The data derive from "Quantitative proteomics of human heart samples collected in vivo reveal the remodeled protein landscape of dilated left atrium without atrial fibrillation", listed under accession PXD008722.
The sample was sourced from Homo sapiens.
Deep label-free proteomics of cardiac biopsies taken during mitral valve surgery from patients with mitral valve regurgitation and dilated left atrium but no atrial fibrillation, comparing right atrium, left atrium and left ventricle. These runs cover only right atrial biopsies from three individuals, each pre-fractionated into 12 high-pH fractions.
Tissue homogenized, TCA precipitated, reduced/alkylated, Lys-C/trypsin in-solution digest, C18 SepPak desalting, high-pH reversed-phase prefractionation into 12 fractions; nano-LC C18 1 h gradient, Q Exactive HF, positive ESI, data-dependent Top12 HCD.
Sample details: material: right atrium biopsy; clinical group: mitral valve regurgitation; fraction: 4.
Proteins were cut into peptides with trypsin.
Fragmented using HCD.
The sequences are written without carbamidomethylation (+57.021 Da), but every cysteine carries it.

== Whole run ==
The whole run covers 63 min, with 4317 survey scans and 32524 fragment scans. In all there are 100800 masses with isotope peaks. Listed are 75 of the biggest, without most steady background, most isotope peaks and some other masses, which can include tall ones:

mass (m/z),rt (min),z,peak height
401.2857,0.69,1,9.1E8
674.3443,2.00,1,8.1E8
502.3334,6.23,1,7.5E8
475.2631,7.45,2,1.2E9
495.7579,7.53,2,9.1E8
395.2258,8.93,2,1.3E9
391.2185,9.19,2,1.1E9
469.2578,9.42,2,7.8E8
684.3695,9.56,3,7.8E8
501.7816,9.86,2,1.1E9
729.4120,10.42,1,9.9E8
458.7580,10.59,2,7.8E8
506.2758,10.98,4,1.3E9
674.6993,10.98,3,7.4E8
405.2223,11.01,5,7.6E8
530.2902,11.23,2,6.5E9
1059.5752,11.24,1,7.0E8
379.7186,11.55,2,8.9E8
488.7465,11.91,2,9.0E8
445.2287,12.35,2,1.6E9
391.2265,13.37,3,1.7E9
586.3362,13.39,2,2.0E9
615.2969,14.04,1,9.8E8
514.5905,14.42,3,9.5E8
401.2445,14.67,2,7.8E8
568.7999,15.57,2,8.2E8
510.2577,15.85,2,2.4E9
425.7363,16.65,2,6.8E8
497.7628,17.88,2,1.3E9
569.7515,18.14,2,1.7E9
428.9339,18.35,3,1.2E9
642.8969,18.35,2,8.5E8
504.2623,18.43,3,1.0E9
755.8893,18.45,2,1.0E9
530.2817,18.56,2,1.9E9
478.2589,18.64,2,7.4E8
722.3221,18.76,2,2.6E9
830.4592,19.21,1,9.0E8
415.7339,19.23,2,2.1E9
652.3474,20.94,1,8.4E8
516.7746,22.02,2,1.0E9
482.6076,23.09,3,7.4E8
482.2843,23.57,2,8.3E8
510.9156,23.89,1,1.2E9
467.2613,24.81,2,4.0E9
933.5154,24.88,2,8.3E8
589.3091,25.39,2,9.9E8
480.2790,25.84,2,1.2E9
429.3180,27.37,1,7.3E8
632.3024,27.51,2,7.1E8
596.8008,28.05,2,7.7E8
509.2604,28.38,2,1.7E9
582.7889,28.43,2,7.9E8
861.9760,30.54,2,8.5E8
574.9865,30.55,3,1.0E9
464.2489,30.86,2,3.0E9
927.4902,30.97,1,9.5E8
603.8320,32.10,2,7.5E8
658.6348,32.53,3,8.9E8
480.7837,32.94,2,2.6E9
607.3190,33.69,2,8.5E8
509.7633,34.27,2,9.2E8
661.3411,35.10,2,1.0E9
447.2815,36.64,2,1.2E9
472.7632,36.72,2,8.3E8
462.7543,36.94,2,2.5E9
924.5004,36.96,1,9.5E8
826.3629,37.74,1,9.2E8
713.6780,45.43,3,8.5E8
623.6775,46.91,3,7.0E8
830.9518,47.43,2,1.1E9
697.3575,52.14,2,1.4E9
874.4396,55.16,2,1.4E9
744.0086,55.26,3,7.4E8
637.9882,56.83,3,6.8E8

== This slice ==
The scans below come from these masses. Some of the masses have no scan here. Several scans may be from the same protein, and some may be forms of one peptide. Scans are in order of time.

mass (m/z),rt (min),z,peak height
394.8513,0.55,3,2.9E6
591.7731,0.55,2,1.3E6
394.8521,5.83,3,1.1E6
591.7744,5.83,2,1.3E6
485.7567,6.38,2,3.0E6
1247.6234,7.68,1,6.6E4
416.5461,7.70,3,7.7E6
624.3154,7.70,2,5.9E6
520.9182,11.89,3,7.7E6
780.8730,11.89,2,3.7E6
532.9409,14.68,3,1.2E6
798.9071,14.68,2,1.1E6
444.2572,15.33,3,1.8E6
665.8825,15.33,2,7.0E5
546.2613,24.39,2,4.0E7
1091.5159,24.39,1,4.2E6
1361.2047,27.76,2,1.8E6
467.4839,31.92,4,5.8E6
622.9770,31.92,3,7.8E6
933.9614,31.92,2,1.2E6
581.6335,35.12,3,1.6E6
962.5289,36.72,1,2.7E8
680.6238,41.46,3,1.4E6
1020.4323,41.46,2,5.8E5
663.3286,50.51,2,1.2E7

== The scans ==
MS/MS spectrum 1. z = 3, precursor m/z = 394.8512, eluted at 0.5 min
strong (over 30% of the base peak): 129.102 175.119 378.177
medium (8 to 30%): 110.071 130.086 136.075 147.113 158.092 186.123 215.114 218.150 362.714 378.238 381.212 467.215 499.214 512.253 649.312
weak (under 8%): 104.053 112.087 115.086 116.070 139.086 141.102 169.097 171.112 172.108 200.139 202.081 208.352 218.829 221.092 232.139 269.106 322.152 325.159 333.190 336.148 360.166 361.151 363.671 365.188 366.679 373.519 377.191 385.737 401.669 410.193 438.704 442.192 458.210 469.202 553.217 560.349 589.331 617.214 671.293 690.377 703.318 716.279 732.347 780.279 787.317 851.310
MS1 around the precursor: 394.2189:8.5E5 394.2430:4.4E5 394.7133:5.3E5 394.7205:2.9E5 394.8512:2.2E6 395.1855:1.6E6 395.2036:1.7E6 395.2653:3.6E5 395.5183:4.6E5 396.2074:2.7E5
Marked peaks: 147.11 y_1 +K; 218.15 y_2 +A; 381.21 y_3 +Y; 512.25 y_4 +M; 649.31 y_5 +H; 325.16 y_5^2; 442.19 y_7^2 +SM[Oxidation]; 499.21 y_9^2 +GG; 186.12 b_2 +GK; 671.29 b_7; 336.15 b_7^2; 401.67 b_8^2 +M; 129.10 y_1-H2O; 130.09 y_1-NH3; 200.14 y_2-H2O; 732.35 y_6-CH4SO; 410.19 y_7-CH4SO^2; 467.22 y_9-CH4SO^2; 169.10 b_2-NH3; 373.52 precursor-CH4SO^3; 202.08 internal-GGS; 104.05 M immonium; 110.07 H immonium; 136.08 Y immonium
Peptide: GKGGSM[Oxidation]HMYAK (confidence 99%)

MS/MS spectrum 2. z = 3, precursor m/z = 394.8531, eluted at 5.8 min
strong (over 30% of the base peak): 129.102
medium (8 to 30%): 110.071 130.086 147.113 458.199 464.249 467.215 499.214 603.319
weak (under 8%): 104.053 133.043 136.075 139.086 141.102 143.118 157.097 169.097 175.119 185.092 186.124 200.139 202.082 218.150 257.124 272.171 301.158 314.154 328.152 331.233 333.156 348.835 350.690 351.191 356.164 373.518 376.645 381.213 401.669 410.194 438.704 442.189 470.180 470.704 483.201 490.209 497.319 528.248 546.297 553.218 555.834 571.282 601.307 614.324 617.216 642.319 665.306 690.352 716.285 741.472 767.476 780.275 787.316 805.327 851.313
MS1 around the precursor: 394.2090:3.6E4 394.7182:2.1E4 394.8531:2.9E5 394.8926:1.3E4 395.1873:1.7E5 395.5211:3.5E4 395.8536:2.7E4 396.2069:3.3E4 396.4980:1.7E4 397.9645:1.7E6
The same precursor as scan 1, but 5 min later. A modification may sit on another residue here, which would move the fragments between the two sites. The peaks in common include scan 1's b_2, b_8^2, y_1, y_2, y_3, y_7^2 and y_9^2.
Marked peaks: 147.11 y_1 +K; 218.15 y_2 +A; 381.21 y_3 +Y; 528.25 y_4 +M[Oxidation]; 665.31 y_5 +H; 333.16 y_5^2; 442.19 y_7^2 +SM; 470.70 y_8^2 +G; 499.21 y_9^2 +G; 186.12 b_2 +GK; 328.15 b_7^2; 401.67 b_8^2 +M[Oxidation]; 483.20 b_9^2 +Y; 129.10 y_1-H2O; 130.09 y_1-NH3; 200.14 y_2-H2O; 464.25 y_4-CH4SO; 601.31 y_5-CH4SO; 301.16 y_5-CH4SO^2; 410.19 y_7-CH4SO^2; 438.70 y_8-CH4SO^2; 467.22 y_9-CH4SO^2; 490.21 y_9-H2O^2; 169.10 b_2-NH3; 373.52 precursor-CH4SO^3; 202.08 internal-GGS; 104.05 M immonium; 110.07 H immonium; 136.08 Y immonium
Peptide: GKGGSMHM[Oxidation]YAK (confidence 99%)

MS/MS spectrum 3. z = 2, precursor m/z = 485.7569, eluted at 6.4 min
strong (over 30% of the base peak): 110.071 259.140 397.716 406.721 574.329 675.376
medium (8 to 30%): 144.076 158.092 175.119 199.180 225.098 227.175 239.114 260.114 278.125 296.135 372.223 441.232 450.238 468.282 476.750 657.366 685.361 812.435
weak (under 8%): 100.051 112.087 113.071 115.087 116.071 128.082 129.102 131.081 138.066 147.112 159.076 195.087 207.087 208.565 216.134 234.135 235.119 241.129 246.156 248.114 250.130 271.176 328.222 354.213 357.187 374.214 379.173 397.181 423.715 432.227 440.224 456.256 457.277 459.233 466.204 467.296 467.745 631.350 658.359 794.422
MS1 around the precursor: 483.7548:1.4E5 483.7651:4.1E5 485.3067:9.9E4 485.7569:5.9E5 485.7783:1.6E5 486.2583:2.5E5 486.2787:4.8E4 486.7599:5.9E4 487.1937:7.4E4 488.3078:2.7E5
Marked peaks: 175.12 y_1 +R; 246.16 y_2 +A; 374.21 y_3 +Q; 574.33 y_5 +SL; 675.38 y_6 +T; 812.44 y_7 +H; 406.72 y_7^2; 450.24 y_8^2 +S; 159.08 b_2 +AS; 296.14 b_3 +H; 397.18 b_4 +T; 158.09 y_1-NH3; 357.19 y_3-NH3; 657.37 y_6-H2O; 794.42 y_7-H2O; 397.72 y_7-H2O^2; 441.23 y_8-H2O^2; 278.13 b_3-H2O; 379.17 b_4-H2O; 466.20 b_5-H2O; 131.08 a_2; 476.75 precursor-H2O^2; 207.09 internal-SH-H2O; 225.10 internal-SH; 239.11 internal-HT; 110.07 H immonium; 112.09 R-NH3 immonium
Peptide: ASHTSLQAR (confidence 99%)

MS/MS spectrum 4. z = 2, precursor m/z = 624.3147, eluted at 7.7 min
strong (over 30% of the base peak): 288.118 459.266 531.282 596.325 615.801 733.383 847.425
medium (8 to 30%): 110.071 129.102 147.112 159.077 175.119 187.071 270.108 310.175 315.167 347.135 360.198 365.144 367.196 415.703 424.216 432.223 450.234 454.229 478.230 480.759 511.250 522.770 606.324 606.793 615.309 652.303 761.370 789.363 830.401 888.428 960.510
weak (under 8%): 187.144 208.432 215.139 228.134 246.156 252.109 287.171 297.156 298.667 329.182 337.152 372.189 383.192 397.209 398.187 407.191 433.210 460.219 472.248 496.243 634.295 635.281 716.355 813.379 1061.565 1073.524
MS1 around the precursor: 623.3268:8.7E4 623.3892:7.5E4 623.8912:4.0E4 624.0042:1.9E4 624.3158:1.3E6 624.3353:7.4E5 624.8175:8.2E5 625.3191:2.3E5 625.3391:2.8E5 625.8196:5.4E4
Marked peaks: 175.12 y_1 +R; 246.16 y_2 +A; 360.20 y_3 +N; 459.27 y_4 +V; 596.33 y_5 +H; 298.67 y_5^2; 733.38 y_6 +H; 367.20 y_6^2; 847.43 y_7 +N; 424.22 y_7^2; 960.51 y_8 +L; 480.76 y_8^2; 1061.57 y_9 +T; 531.28 y_9^2; 187.07 b_2 +GE; 288.12 b_3 +T; 652.30 b_6 +LNH; 789.36 b_7 +H; 888.43 b_8 +V; 716.36 y_6-NH3; 830.40 y_7-NH3; 415.70 y_7-NH3^2; 472.25 y_8-NH3^2; 522.77 y_9-NH3^2; 270.11 b_3-H2O; 383.19 b_4-H2O; 634.30 b_6-H2O; 635.28 b_6-NH3; 159.08 a_2; 761.37 a_7; 615.31 precursor-H2O^2; 615.80 precursor-NH3^2; 187.14 internal-TL-CO; 215.14 internal-TL; 228.13 internal-LN; 252.11 internal-NH; 329.18 internal-TLN; 110.07 H immonium
Peptide: GETLNHHVNAR (confidence 99%)

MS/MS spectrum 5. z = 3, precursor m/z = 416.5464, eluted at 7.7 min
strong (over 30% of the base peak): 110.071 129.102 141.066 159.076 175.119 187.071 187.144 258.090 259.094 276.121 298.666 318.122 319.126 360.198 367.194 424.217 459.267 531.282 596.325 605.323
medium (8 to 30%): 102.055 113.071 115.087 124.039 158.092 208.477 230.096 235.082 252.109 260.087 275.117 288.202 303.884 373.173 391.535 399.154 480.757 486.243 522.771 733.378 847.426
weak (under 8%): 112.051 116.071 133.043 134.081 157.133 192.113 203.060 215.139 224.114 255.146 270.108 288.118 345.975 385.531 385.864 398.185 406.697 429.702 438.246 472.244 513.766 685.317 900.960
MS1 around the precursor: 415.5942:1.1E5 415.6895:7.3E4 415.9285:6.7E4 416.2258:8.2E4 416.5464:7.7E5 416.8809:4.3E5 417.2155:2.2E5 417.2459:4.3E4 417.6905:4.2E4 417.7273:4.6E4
Same neutral mass as scan 4, in a different charge state and at about the same time. Recurring here: that scan's y_5, y_5^2, y_6, y_6^2, y_7, y_7^2, y_8^2 and y_9^2.
Marked peaks: 175.12 y_1 +R; 360.20 y_3 +NA; 459.27 y_4 +V; 596.33 y_5 +H; 298.67 y_5^2; 733.38 y_6 +H; 367.19 y_6^2; 847.43 y_7 +N; 424.22 y_7^2; 480.76 y_8^2 +L; 531.28 y_9^2 +T; 187.07 b_2 +GE; 288.12 b_3 +T; 158.09 y_1-NH3; 472.24 y_8-NH3^2; 522.77 y_9-NH3^2; 270.11 b_3-H2O; 159.08 a_2; 187.14 internal-TL-CO; 215.14 internal-TL; 224.11 internal-NH-CO; 252.11 internal-NH; 102.06 E immonium; 110.07 H immonium
Peptide: GETLNHHVNAR (confidence 99%)

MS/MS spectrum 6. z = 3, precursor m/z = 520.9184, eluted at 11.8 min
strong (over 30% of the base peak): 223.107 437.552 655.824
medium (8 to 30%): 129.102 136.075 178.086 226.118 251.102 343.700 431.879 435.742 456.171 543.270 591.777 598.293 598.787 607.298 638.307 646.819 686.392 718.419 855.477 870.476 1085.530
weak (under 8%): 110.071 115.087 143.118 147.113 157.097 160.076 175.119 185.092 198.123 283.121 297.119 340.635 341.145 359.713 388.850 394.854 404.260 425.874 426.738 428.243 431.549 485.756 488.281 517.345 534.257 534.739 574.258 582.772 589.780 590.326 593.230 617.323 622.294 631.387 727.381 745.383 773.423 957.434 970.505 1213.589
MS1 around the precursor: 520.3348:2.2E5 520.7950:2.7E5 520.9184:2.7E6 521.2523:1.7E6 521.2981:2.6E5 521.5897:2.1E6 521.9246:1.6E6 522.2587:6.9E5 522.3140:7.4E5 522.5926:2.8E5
Marked peaks: 147.11 y_1 +K; 404.26 y_3 +TR; 517.35 y_4 +L; 631.39 y_5 +N; 718.42 y_6 +S; 359.71 y_6^2; 855.48 y_7 +H; 428.24 y_7^2; 970.51 y_8 +D; 485.76 y_8^2; 1085.53 y_9 +D; 543.27 y_9^2; 1213.59 y_10 +Q; 607.30 y_10^2; 655.82 y_11^2 +P; 437.55 y_11^3; 251.10 b_2 +SY; 129.10 y_1-H2O; 598.29 y_10-H2O^2; 598.79 y_10-NH3^2; 646.82 y_11-H2O^2; 223.11 a_2; 198.12 internal-PQ-CO; 226.12 internal-PQ; 341.15 internal-PQD; 456.17 internal-PQDD; 593.23 internal-PQDDH; 110.07 H immonium; 136.08 Y immonium
Peptide: SYPQDDHSNLTRK (confidence 99%)

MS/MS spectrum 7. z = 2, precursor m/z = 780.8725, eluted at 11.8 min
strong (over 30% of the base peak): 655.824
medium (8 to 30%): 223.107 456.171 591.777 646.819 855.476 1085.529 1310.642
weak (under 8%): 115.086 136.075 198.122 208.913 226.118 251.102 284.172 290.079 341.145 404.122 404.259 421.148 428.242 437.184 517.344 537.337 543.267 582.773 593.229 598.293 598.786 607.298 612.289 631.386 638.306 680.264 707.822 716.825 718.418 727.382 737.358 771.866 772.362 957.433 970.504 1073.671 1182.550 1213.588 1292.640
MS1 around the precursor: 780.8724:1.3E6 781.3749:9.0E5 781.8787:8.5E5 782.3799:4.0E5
The same neutral mass as scan 6, at another charge and at about the same time. The peaks in common include scan 6's y_7, y_7^2, y_8, y_9, y_9^2, y_10, y_10^2 and y_11^2.
Marked peaks: 404.26 y_3 +TRK; 517.34 y_4 +L; 631.39 y_5 +N; 718.42 y_6 +S; 855.48 y_7 +H; 428.24 y_7^2; 970.50 y_8 +D; 1085.53 y_9 +D; 543.27 y_9^2; 1213.59 y_10 +Q; 607.30 y_10^2; 1310.64 y_11 +P; 655.82 y_11^2; 737.36 y_12^2 +Y; 251.10 b_2 +SY; 707.82 b_12^2; 598.29 y_10-H2O^2; 598.79 y_10-NH3^2; 1292.64 y_11-H2O; 646.82 y_11-H2O^2; 223.11 a_2; 771.87 precursor-H2O^2; 772.36 precursor-NH3^2; 198.12 internal-PQ-CO; 226.12 internal-PQ; 341.15 internal-PQD; 456.17 internal-PQDD; 593.23 internal-PQDDH; 680.26 internal-PQDDHS; 136.08 Y immonium
Peptide: SYPQDDHSNLTRK (confidence 99%)

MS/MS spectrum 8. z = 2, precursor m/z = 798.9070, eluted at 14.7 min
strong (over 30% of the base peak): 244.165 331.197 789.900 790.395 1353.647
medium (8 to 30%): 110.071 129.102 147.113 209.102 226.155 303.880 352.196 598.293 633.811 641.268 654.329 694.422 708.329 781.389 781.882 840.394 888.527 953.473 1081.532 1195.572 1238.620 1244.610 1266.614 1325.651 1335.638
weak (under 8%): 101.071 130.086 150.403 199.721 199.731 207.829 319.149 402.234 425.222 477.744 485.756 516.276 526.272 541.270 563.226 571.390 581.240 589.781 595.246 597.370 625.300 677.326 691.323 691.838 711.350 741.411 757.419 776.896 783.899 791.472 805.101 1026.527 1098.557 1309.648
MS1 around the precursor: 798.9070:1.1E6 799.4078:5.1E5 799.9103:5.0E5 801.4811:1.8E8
Marked peaks: 147.11 y_1 +K; 244.17 y_2 +P; 331.20 y_3 +S; 402.23 y_4 +A; 516.28 y_5 +N; 757.42 y_7 +LQ; 425.22 b_4; 526.27 b_5 +T; 654.33 b_6 +Q; 711.35 b_7 +G; 840.39 b_8 +E; 953.47 b_9 +L; 1081.53 b_10 +Q; 541.27 b_10^2; 1195.57 b_11 +N; 598.29 b_11^2; 1266.61 b_12 +A; 633.81 b_12^2; 1353.65 b_13 +S; 677.33 b_13^2; 129.10 y_1-H2O; 130.09 y_1-NH3; 226.16 y_2-H2O; 589.78 b_11-NH3^2; 625.30 b_12-NH3^2; 1335.64 b_13-H2O; 1238.62 a_12; 1325.65 a_13; 789.90 precursor-H2O^2; 790.40 precursor-NH3^2; 101.07 Q immonium
Peptide: RGPNTQGELQNASPK (confidence 99%)

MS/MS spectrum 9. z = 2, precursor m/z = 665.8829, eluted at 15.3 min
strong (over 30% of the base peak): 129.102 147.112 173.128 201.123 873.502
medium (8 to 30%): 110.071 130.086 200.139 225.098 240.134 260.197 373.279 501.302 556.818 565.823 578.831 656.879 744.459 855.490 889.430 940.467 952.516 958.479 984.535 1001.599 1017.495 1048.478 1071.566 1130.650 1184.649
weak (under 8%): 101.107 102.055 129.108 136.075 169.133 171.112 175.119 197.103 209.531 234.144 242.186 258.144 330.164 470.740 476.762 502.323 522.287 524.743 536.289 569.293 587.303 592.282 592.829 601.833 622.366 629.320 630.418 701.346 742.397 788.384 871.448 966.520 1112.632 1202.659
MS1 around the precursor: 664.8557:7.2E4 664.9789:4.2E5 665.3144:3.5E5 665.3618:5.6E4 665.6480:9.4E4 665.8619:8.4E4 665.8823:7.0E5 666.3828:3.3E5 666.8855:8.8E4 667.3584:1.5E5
Marked peaks: 147.11 y_1 +K; 260.20 y_2 +L; 373.28 y_3 +L; 502.32 y_4 +E; 630.42 y_5 +K; 744.46 y_6 +N; 873.50 y_7 +E; 1001.60 y_8 +K; 501.30 y_8^2; 1130.65 y_9 +E; 565.82 y_9^2; 622.37 y_10^2 +L; 201.12 b_2 +SL; 330.16 b_3 +E; 587.30 b_5 +KE; 701.35 b_6 +N; 958.48 b_8 +KE; 1071.57 b_9 +L; 536.29 b_9^2; 1184.65 b_10 +L; 592.83 b_10^2; 129.10 y_1-H2O; 130.09 y_1-NH3; 242.19 y_2-H2O; 855.49 y_7-H2O; 1112.63 y_9-H2O; 556.82 y_9-H2O^2; 569.29 b_5-H2O; 940.47 b_8-H2O; 470.74 b_8-H2O^2; 173.13 a_2; 656.88 precursor-H2O^2; 240.13 internal-EK-H2O; 258.14 internal-EK; 101.11 K immonium; 102.06 E immonium
Peptide: SLEKENKELLK (confidence 99%)

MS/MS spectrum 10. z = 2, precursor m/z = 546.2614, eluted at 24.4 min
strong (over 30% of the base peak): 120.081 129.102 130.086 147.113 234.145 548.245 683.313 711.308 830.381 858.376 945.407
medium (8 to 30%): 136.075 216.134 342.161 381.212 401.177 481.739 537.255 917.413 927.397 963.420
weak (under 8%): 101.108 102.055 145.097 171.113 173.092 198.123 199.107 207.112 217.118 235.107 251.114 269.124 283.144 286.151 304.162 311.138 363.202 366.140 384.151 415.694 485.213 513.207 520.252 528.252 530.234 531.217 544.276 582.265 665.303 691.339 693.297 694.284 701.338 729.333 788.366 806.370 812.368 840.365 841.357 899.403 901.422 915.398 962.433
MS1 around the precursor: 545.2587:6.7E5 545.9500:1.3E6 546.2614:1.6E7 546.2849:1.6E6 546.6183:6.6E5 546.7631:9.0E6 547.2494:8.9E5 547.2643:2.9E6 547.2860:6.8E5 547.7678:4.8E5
Marked peaks: 147.11 y_1 +K; 234.15 y_2 +S; 381.21 y_3 +F; 544.28 y_4 +Y; 691.34 y_5 +F; 806.37 y_6 +D; 481.74 y_7^2 +R; 286.15 b_2 +ER; 401.18 b_3 +D; 548.25 b_4 +F; 711.31 b_5 +Y; 858.38 b_6 +F; 945.41 b_7 +S; 129.10 y_1-H2O; 130.09 y_1-NH3; 216.13 y_2-H2O; 217.12 y_2-NH3; 363.20 y_3-H2O; 788.37 y_6-H2O; 269.12 b_2-NH3; 384.15 b_3-NH3; 530.23 b_4-H2O; 531.22 b_4-NH3; 693.30 b_5-H2O; 694.28 b_5-NH3; 840.37 b_6-H2O; 841.36 b_6-NH3; 927.40 b_7-H2O; 102.06 a_1; 520.25 a_4; 683.31 a_5; 830.38 a_6; 917.41 a_7; 537.26 precursor-H2O^2; 207.11 internal-FS-CO; 235.11 internal-FS; 283.14 internal-FY-CO; 311.14 internal-FY; 582.27 internal-RDFY; 101.11 K immonium; 120.08 F immonium; 136.08 Y immonium
Peptide: ERDFYFSK (confidence 99%)

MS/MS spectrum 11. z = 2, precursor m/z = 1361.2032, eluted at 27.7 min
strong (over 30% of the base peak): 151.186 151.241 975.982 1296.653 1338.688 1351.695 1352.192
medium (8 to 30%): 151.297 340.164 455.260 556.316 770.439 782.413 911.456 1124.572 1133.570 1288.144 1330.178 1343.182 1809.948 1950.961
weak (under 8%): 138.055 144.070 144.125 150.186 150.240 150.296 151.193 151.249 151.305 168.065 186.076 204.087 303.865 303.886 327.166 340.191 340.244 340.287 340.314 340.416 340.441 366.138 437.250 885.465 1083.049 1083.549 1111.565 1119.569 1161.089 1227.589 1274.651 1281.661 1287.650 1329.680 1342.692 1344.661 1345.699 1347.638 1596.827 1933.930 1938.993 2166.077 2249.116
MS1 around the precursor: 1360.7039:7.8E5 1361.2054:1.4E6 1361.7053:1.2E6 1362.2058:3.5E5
Marked peaks: 455.26 y_4; 770.44 y_7 +ITT; 885.47 y_8 +D; 1596.83 y_16; 1809.95 y_18 +GR; 1938.99 y_19 +E; 1161.09 y_22^2 +RPE; 1281.66 y_25^2 +GIA; 556.32 b_6; 782.41 b_8 +PE; 911.46 b_9 +E; 1124.57 b_11 +GR; 1950.96 b_20; 975.98 b_20^2; 1083.05 b_22^2 +IT; 1133.57 b_23^2 +T; 1287.65 b_26^2 +PPN; 437.25 y_4-H2O; 1933.93 b_20-NH3; 2249.12 b_23-NH3; 1351.70 precursor-H2O^2; 1352.19 precursor-NH3^2; 1083.55 b_22^2+i; 1288.14 b_26^2+i
Peptide: SAGIARPEEGRPVVSGTGNDITTPPNK at M+1 (confidence 90%)

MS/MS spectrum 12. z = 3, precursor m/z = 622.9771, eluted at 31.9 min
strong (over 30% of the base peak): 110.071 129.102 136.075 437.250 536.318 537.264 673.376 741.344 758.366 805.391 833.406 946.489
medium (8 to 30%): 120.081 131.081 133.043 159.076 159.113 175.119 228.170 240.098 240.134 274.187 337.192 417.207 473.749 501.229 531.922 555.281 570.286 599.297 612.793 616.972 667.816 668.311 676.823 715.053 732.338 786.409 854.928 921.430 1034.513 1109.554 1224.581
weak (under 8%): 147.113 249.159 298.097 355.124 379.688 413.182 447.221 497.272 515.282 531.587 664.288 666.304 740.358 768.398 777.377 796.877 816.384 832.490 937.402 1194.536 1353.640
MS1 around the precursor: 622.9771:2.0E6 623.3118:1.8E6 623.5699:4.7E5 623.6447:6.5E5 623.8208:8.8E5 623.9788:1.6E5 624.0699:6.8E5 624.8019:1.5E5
Marked peaks: 175.12 y_1 +R; 274.19 y_2 +V; 437.25 y_3 +Y; 536.32 y_4 +V; 673.38 y_5 +H; 337.19 y_5^2; 833.41 y_6 +C; 417.21 y_6^2; 946.49 y_7 +L; 473.75 y_7^2; 1109.55 y_8 +Y; 555.28 y_8^2; 1224.58 y_9 +D; 612.79 y_9^2; 676.82 y_10^2 +Q; 741.34 y_11^2 +E; 805.39 y_12^2 +K; 537.26 y_12^3; 854.93 y_13^2 +V; 570.29 y_13^3; 599.30 y_14^3 +S; 159.08 b_2 +AS; 515.28 b_5 +VKE; 758.37 b_7 +QD; 379.69 b_7^2; 921.43 b_8 +Y; 1034.51 b_9 +L; 1194.54 b_10 +C; 666.30 b_11^2 +H; 816.38 y_6-NH3; 667.82 y_10-H2O^2; 668.31 y_10-NH3^2; 732.34 y_11-H2O^2; 796.88 y_12-NH3^2; 240.13 b_3-H2O; 497.27 b_5-H2O; 740.36 b_7-H2O; 131.08 a_2; 616.97 precursor-H2O^3; 228.17 internal-VK; 298.10 internal-CH; 501.23 internal-KEQD; 110.07 H immonium; 133.04 C(cam) immonium; 136.08 Y immonium
Peptide: ASVKEQDYLCHVYVR (confidence 99%)

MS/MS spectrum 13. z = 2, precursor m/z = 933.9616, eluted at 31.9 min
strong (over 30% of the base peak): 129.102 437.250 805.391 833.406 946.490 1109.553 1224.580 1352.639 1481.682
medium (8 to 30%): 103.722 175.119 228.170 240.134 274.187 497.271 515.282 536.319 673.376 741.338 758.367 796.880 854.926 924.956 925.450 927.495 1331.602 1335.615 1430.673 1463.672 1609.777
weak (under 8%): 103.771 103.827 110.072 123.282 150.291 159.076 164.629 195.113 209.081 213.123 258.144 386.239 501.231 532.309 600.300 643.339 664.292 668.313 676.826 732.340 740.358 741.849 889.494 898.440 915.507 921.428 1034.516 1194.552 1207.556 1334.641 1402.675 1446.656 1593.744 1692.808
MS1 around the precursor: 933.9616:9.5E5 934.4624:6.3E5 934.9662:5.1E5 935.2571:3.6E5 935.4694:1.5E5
The same neutral mass as scan 12, in a different charge state and at about the same time. The peaks in common include that scan's y_6, y_7, y_8, y_9, y_10^2, y_11^2, y_12^2 and y_13^2.
Marked peaks: 175.12 y_1 +R; 274.19 y_2 +V; 437.25 y_3 +Y; 536.32 y_4 +V; 673.38 y_5 +H; 833.41 y_6 +C; 946.49 y_7 +L; 1109.55 y_8 +Y; 1224.58 y_9 +D; 1352.64 y_10 +Q; 676.83 y_10^2; 1481.68 y_11 +E; 741.34 y_11^2; 1609.78 y_12 +K; 805.39 y_12^2; 854.93 y_13^2 +V; 898.44 y_14^2 +S; 159.08 b_2 +AS; 258.14 b_3 +V; 386.24 b_4 +K; 515.28 b_5 +E; 643.34 b_6 +Q; 758.37 b_7 +D; 921.43 b_8 +Y; 1034.52 b_9 +L; 1194.55 b_10 +C; 1331.60 b_11 +H; 1430.67 b_12 +V; 1593.74 b_13 +Y; 1692.81 b_14 +V; 1207.56 y_9-NH3; 1335.62 y_10-NH3; 668.31 y_10-NH3^2; 1463.67 y_11-H2O; 732.34 y_11-H2O^2; 796.88 y_12-NH3^2; 240.13 b_3-H2O; 497.27 b_5-H2O; 740.36 b_7-H2O; 1402.68 a_12; 924.96 precursor-H2O^2; 925.45 precursor-NH3^2; 228.17 internal-VK; 501.23 internal-KEQD; 110.07 H immonium
Peptide: ASVKEQDYLCHVYVR (confidence 99%)

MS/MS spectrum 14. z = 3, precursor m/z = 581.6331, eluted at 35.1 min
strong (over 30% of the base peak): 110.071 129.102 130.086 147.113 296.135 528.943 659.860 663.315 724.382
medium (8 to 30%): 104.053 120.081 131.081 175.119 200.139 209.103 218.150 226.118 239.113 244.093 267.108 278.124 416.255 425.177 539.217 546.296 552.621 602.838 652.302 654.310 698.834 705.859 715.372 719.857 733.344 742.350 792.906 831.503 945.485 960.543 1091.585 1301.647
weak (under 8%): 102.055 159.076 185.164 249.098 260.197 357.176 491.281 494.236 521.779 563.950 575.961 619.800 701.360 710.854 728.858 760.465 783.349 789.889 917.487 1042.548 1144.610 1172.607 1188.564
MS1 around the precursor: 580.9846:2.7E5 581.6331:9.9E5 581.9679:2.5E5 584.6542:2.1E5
Marked peaks: 147.11 y_1 +K; 260.20 y_2 +I; 491.28 y_5 +GSS; 760.47 y_7 +IR; 831.50 y_8 +A; 416.26 y_8^2; 960.54 y_9 +E; 1091.59 y_10 +M; 546.30 y_10^2; 602.84 y_11^2 +L; 659.86 y_12^2 +N; 724.38 y_13^2 +E; 792.91 y_14^2 +H; 528.94 y_14^3; 552.62 y_15^3 +A; 159.08 b_2 +SA; 296.14 b_3 +H; 425.18 b_4 +E; 539.22 b_5 +N; 652.30 b_6 +L; 783.35 b_7 +M; 698.83 b_13^2; 742.35 b_14^2 +S; 129.10 y_1-H2O; 130.09 y_1-NH3; 715.37 y_13-H2O^2; 278.12 b_3-H2O; 733.34 b_14-H2O^2; 789.89 b_15-H2O^2; 131.08 a_2; 575.96 precursor-NH3^3; 209.10 internal-AH; 239.11 internal-HE-CO; 244.09 internal-EN; 249.10 internal-HE-H2O; 267.11 internal-HE; 357.18 internal-ENL; 494.24 internal-HENL; 102.06 E immonium; 104.05 M immonium; 110.07 H immonium
Peptide: SAHENLMEAIRGSSIK (confidence 99%)

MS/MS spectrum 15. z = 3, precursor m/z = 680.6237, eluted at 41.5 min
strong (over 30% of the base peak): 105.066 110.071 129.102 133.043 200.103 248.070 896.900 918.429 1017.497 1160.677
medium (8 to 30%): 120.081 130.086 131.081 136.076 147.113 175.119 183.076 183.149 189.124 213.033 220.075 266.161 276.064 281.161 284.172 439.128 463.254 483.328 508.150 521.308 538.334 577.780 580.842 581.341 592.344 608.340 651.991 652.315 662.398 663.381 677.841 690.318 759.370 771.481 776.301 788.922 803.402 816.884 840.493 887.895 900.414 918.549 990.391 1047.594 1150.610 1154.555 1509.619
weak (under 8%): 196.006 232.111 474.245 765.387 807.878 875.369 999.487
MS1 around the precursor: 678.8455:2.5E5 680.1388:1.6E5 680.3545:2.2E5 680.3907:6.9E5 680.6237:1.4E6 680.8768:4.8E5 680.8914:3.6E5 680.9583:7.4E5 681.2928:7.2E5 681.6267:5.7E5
Marked peaks: 147.11 y_1 +K; 284.17 y_2 +H; 474.25 y_3 +W[Trp->Kynurenin]; 690.32 y_5 +SE; 803.40 y_6 +I; 918.43 y_7 +D; 1017.50 y_8 +V; 1154.56 y_9 +H; 577.78 y_9^2; 677.84 y_11^2 +SL; 759.37 y_12^2 +Y; 816.88 y_13^2 +D; 896.90 y_14^2 +C; 248.07 b_2 +SC; 129.10 y_1-H2O; 130.09 y_1-NH3; 266.16 y_2-H2O; 900.41 y_7-H2O; 999.49 y_8-H2O; 807.88 y_13-H2O^2; 887.90 y_14-H2O^2; 220.08 a_2; 276.06 internal-CD; 439.13 internal-CDY; 110.07 H immonium; 133.04 C(cam) immonium; 136.08 Y immonium
Peptide: SCCDYSLHVDISEW[Trp->Kynurenin]HK (confidence 90%)

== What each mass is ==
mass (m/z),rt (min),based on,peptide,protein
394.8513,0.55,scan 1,GKGGSM[Oxidation]HMYAK,PDHA1
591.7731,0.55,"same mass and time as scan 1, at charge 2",GKGGSM[Oxidation]HMYAK,PDHA1
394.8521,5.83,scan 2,GKGGSMHM[Oxidation]YAK,PDHA1
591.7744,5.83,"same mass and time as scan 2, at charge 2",GKGGSMHM[Oxidation]YAK,PDHA1
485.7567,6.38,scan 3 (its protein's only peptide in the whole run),ASHTSLQAR,CCDC93 (rests on one peptide)
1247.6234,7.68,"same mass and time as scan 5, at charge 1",GETLNHHVNAR,RDH13
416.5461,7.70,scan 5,GETLNHHVNAR,RDH13
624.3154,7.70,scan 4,GETLNHHVNAR,RDH13
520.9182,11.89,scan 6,SYPQDDHSNLTRK,FARS2
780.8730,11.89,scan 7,SYPQDDHSNLTRK,FARS2
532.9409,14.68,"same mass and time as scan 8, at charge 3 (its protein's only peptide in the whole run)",RGPNTQGELQNASPK,PPP1R1C (rests on one peptide)
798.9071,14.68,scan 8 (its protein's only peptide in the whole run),RGPNTQGELQNASPK,PPP1R1C (rests on one peptide)
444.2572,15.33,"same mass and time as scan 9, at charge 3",SLEKENKELLK,NES
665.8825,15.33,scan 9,SLEKENKELLK,NES
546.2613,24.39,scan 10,ERDFYFSK,MAPRE3
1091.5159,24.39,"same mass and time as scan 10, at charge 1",ERDFYFSK,MAPRE3
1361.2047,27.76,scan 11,SAGIARPEEGRPVVSGTGNDITTPPNK at M+1,a variant or close relative of MAP4
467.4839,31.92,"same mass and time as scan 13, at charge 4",ASVKEQDYLCHVYVR,YKT6
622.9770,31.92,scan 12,ASVKEQDYLCHVYVR,YKT6
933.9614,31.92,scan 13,ASVKEQDYLCHVYVR,YKT6
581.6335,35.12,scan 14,SAHENLMEAIRGSSIK,LMOD2
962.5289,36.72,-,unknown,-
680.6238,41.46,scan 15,SCCDYSLHVDISEW[Trp->Kynurenin]HK,DPYSL2
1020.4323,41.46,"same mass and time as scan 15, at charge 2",SCCDYSLHVDISEW[Trp->Kynurenin]HK,DPYSL2
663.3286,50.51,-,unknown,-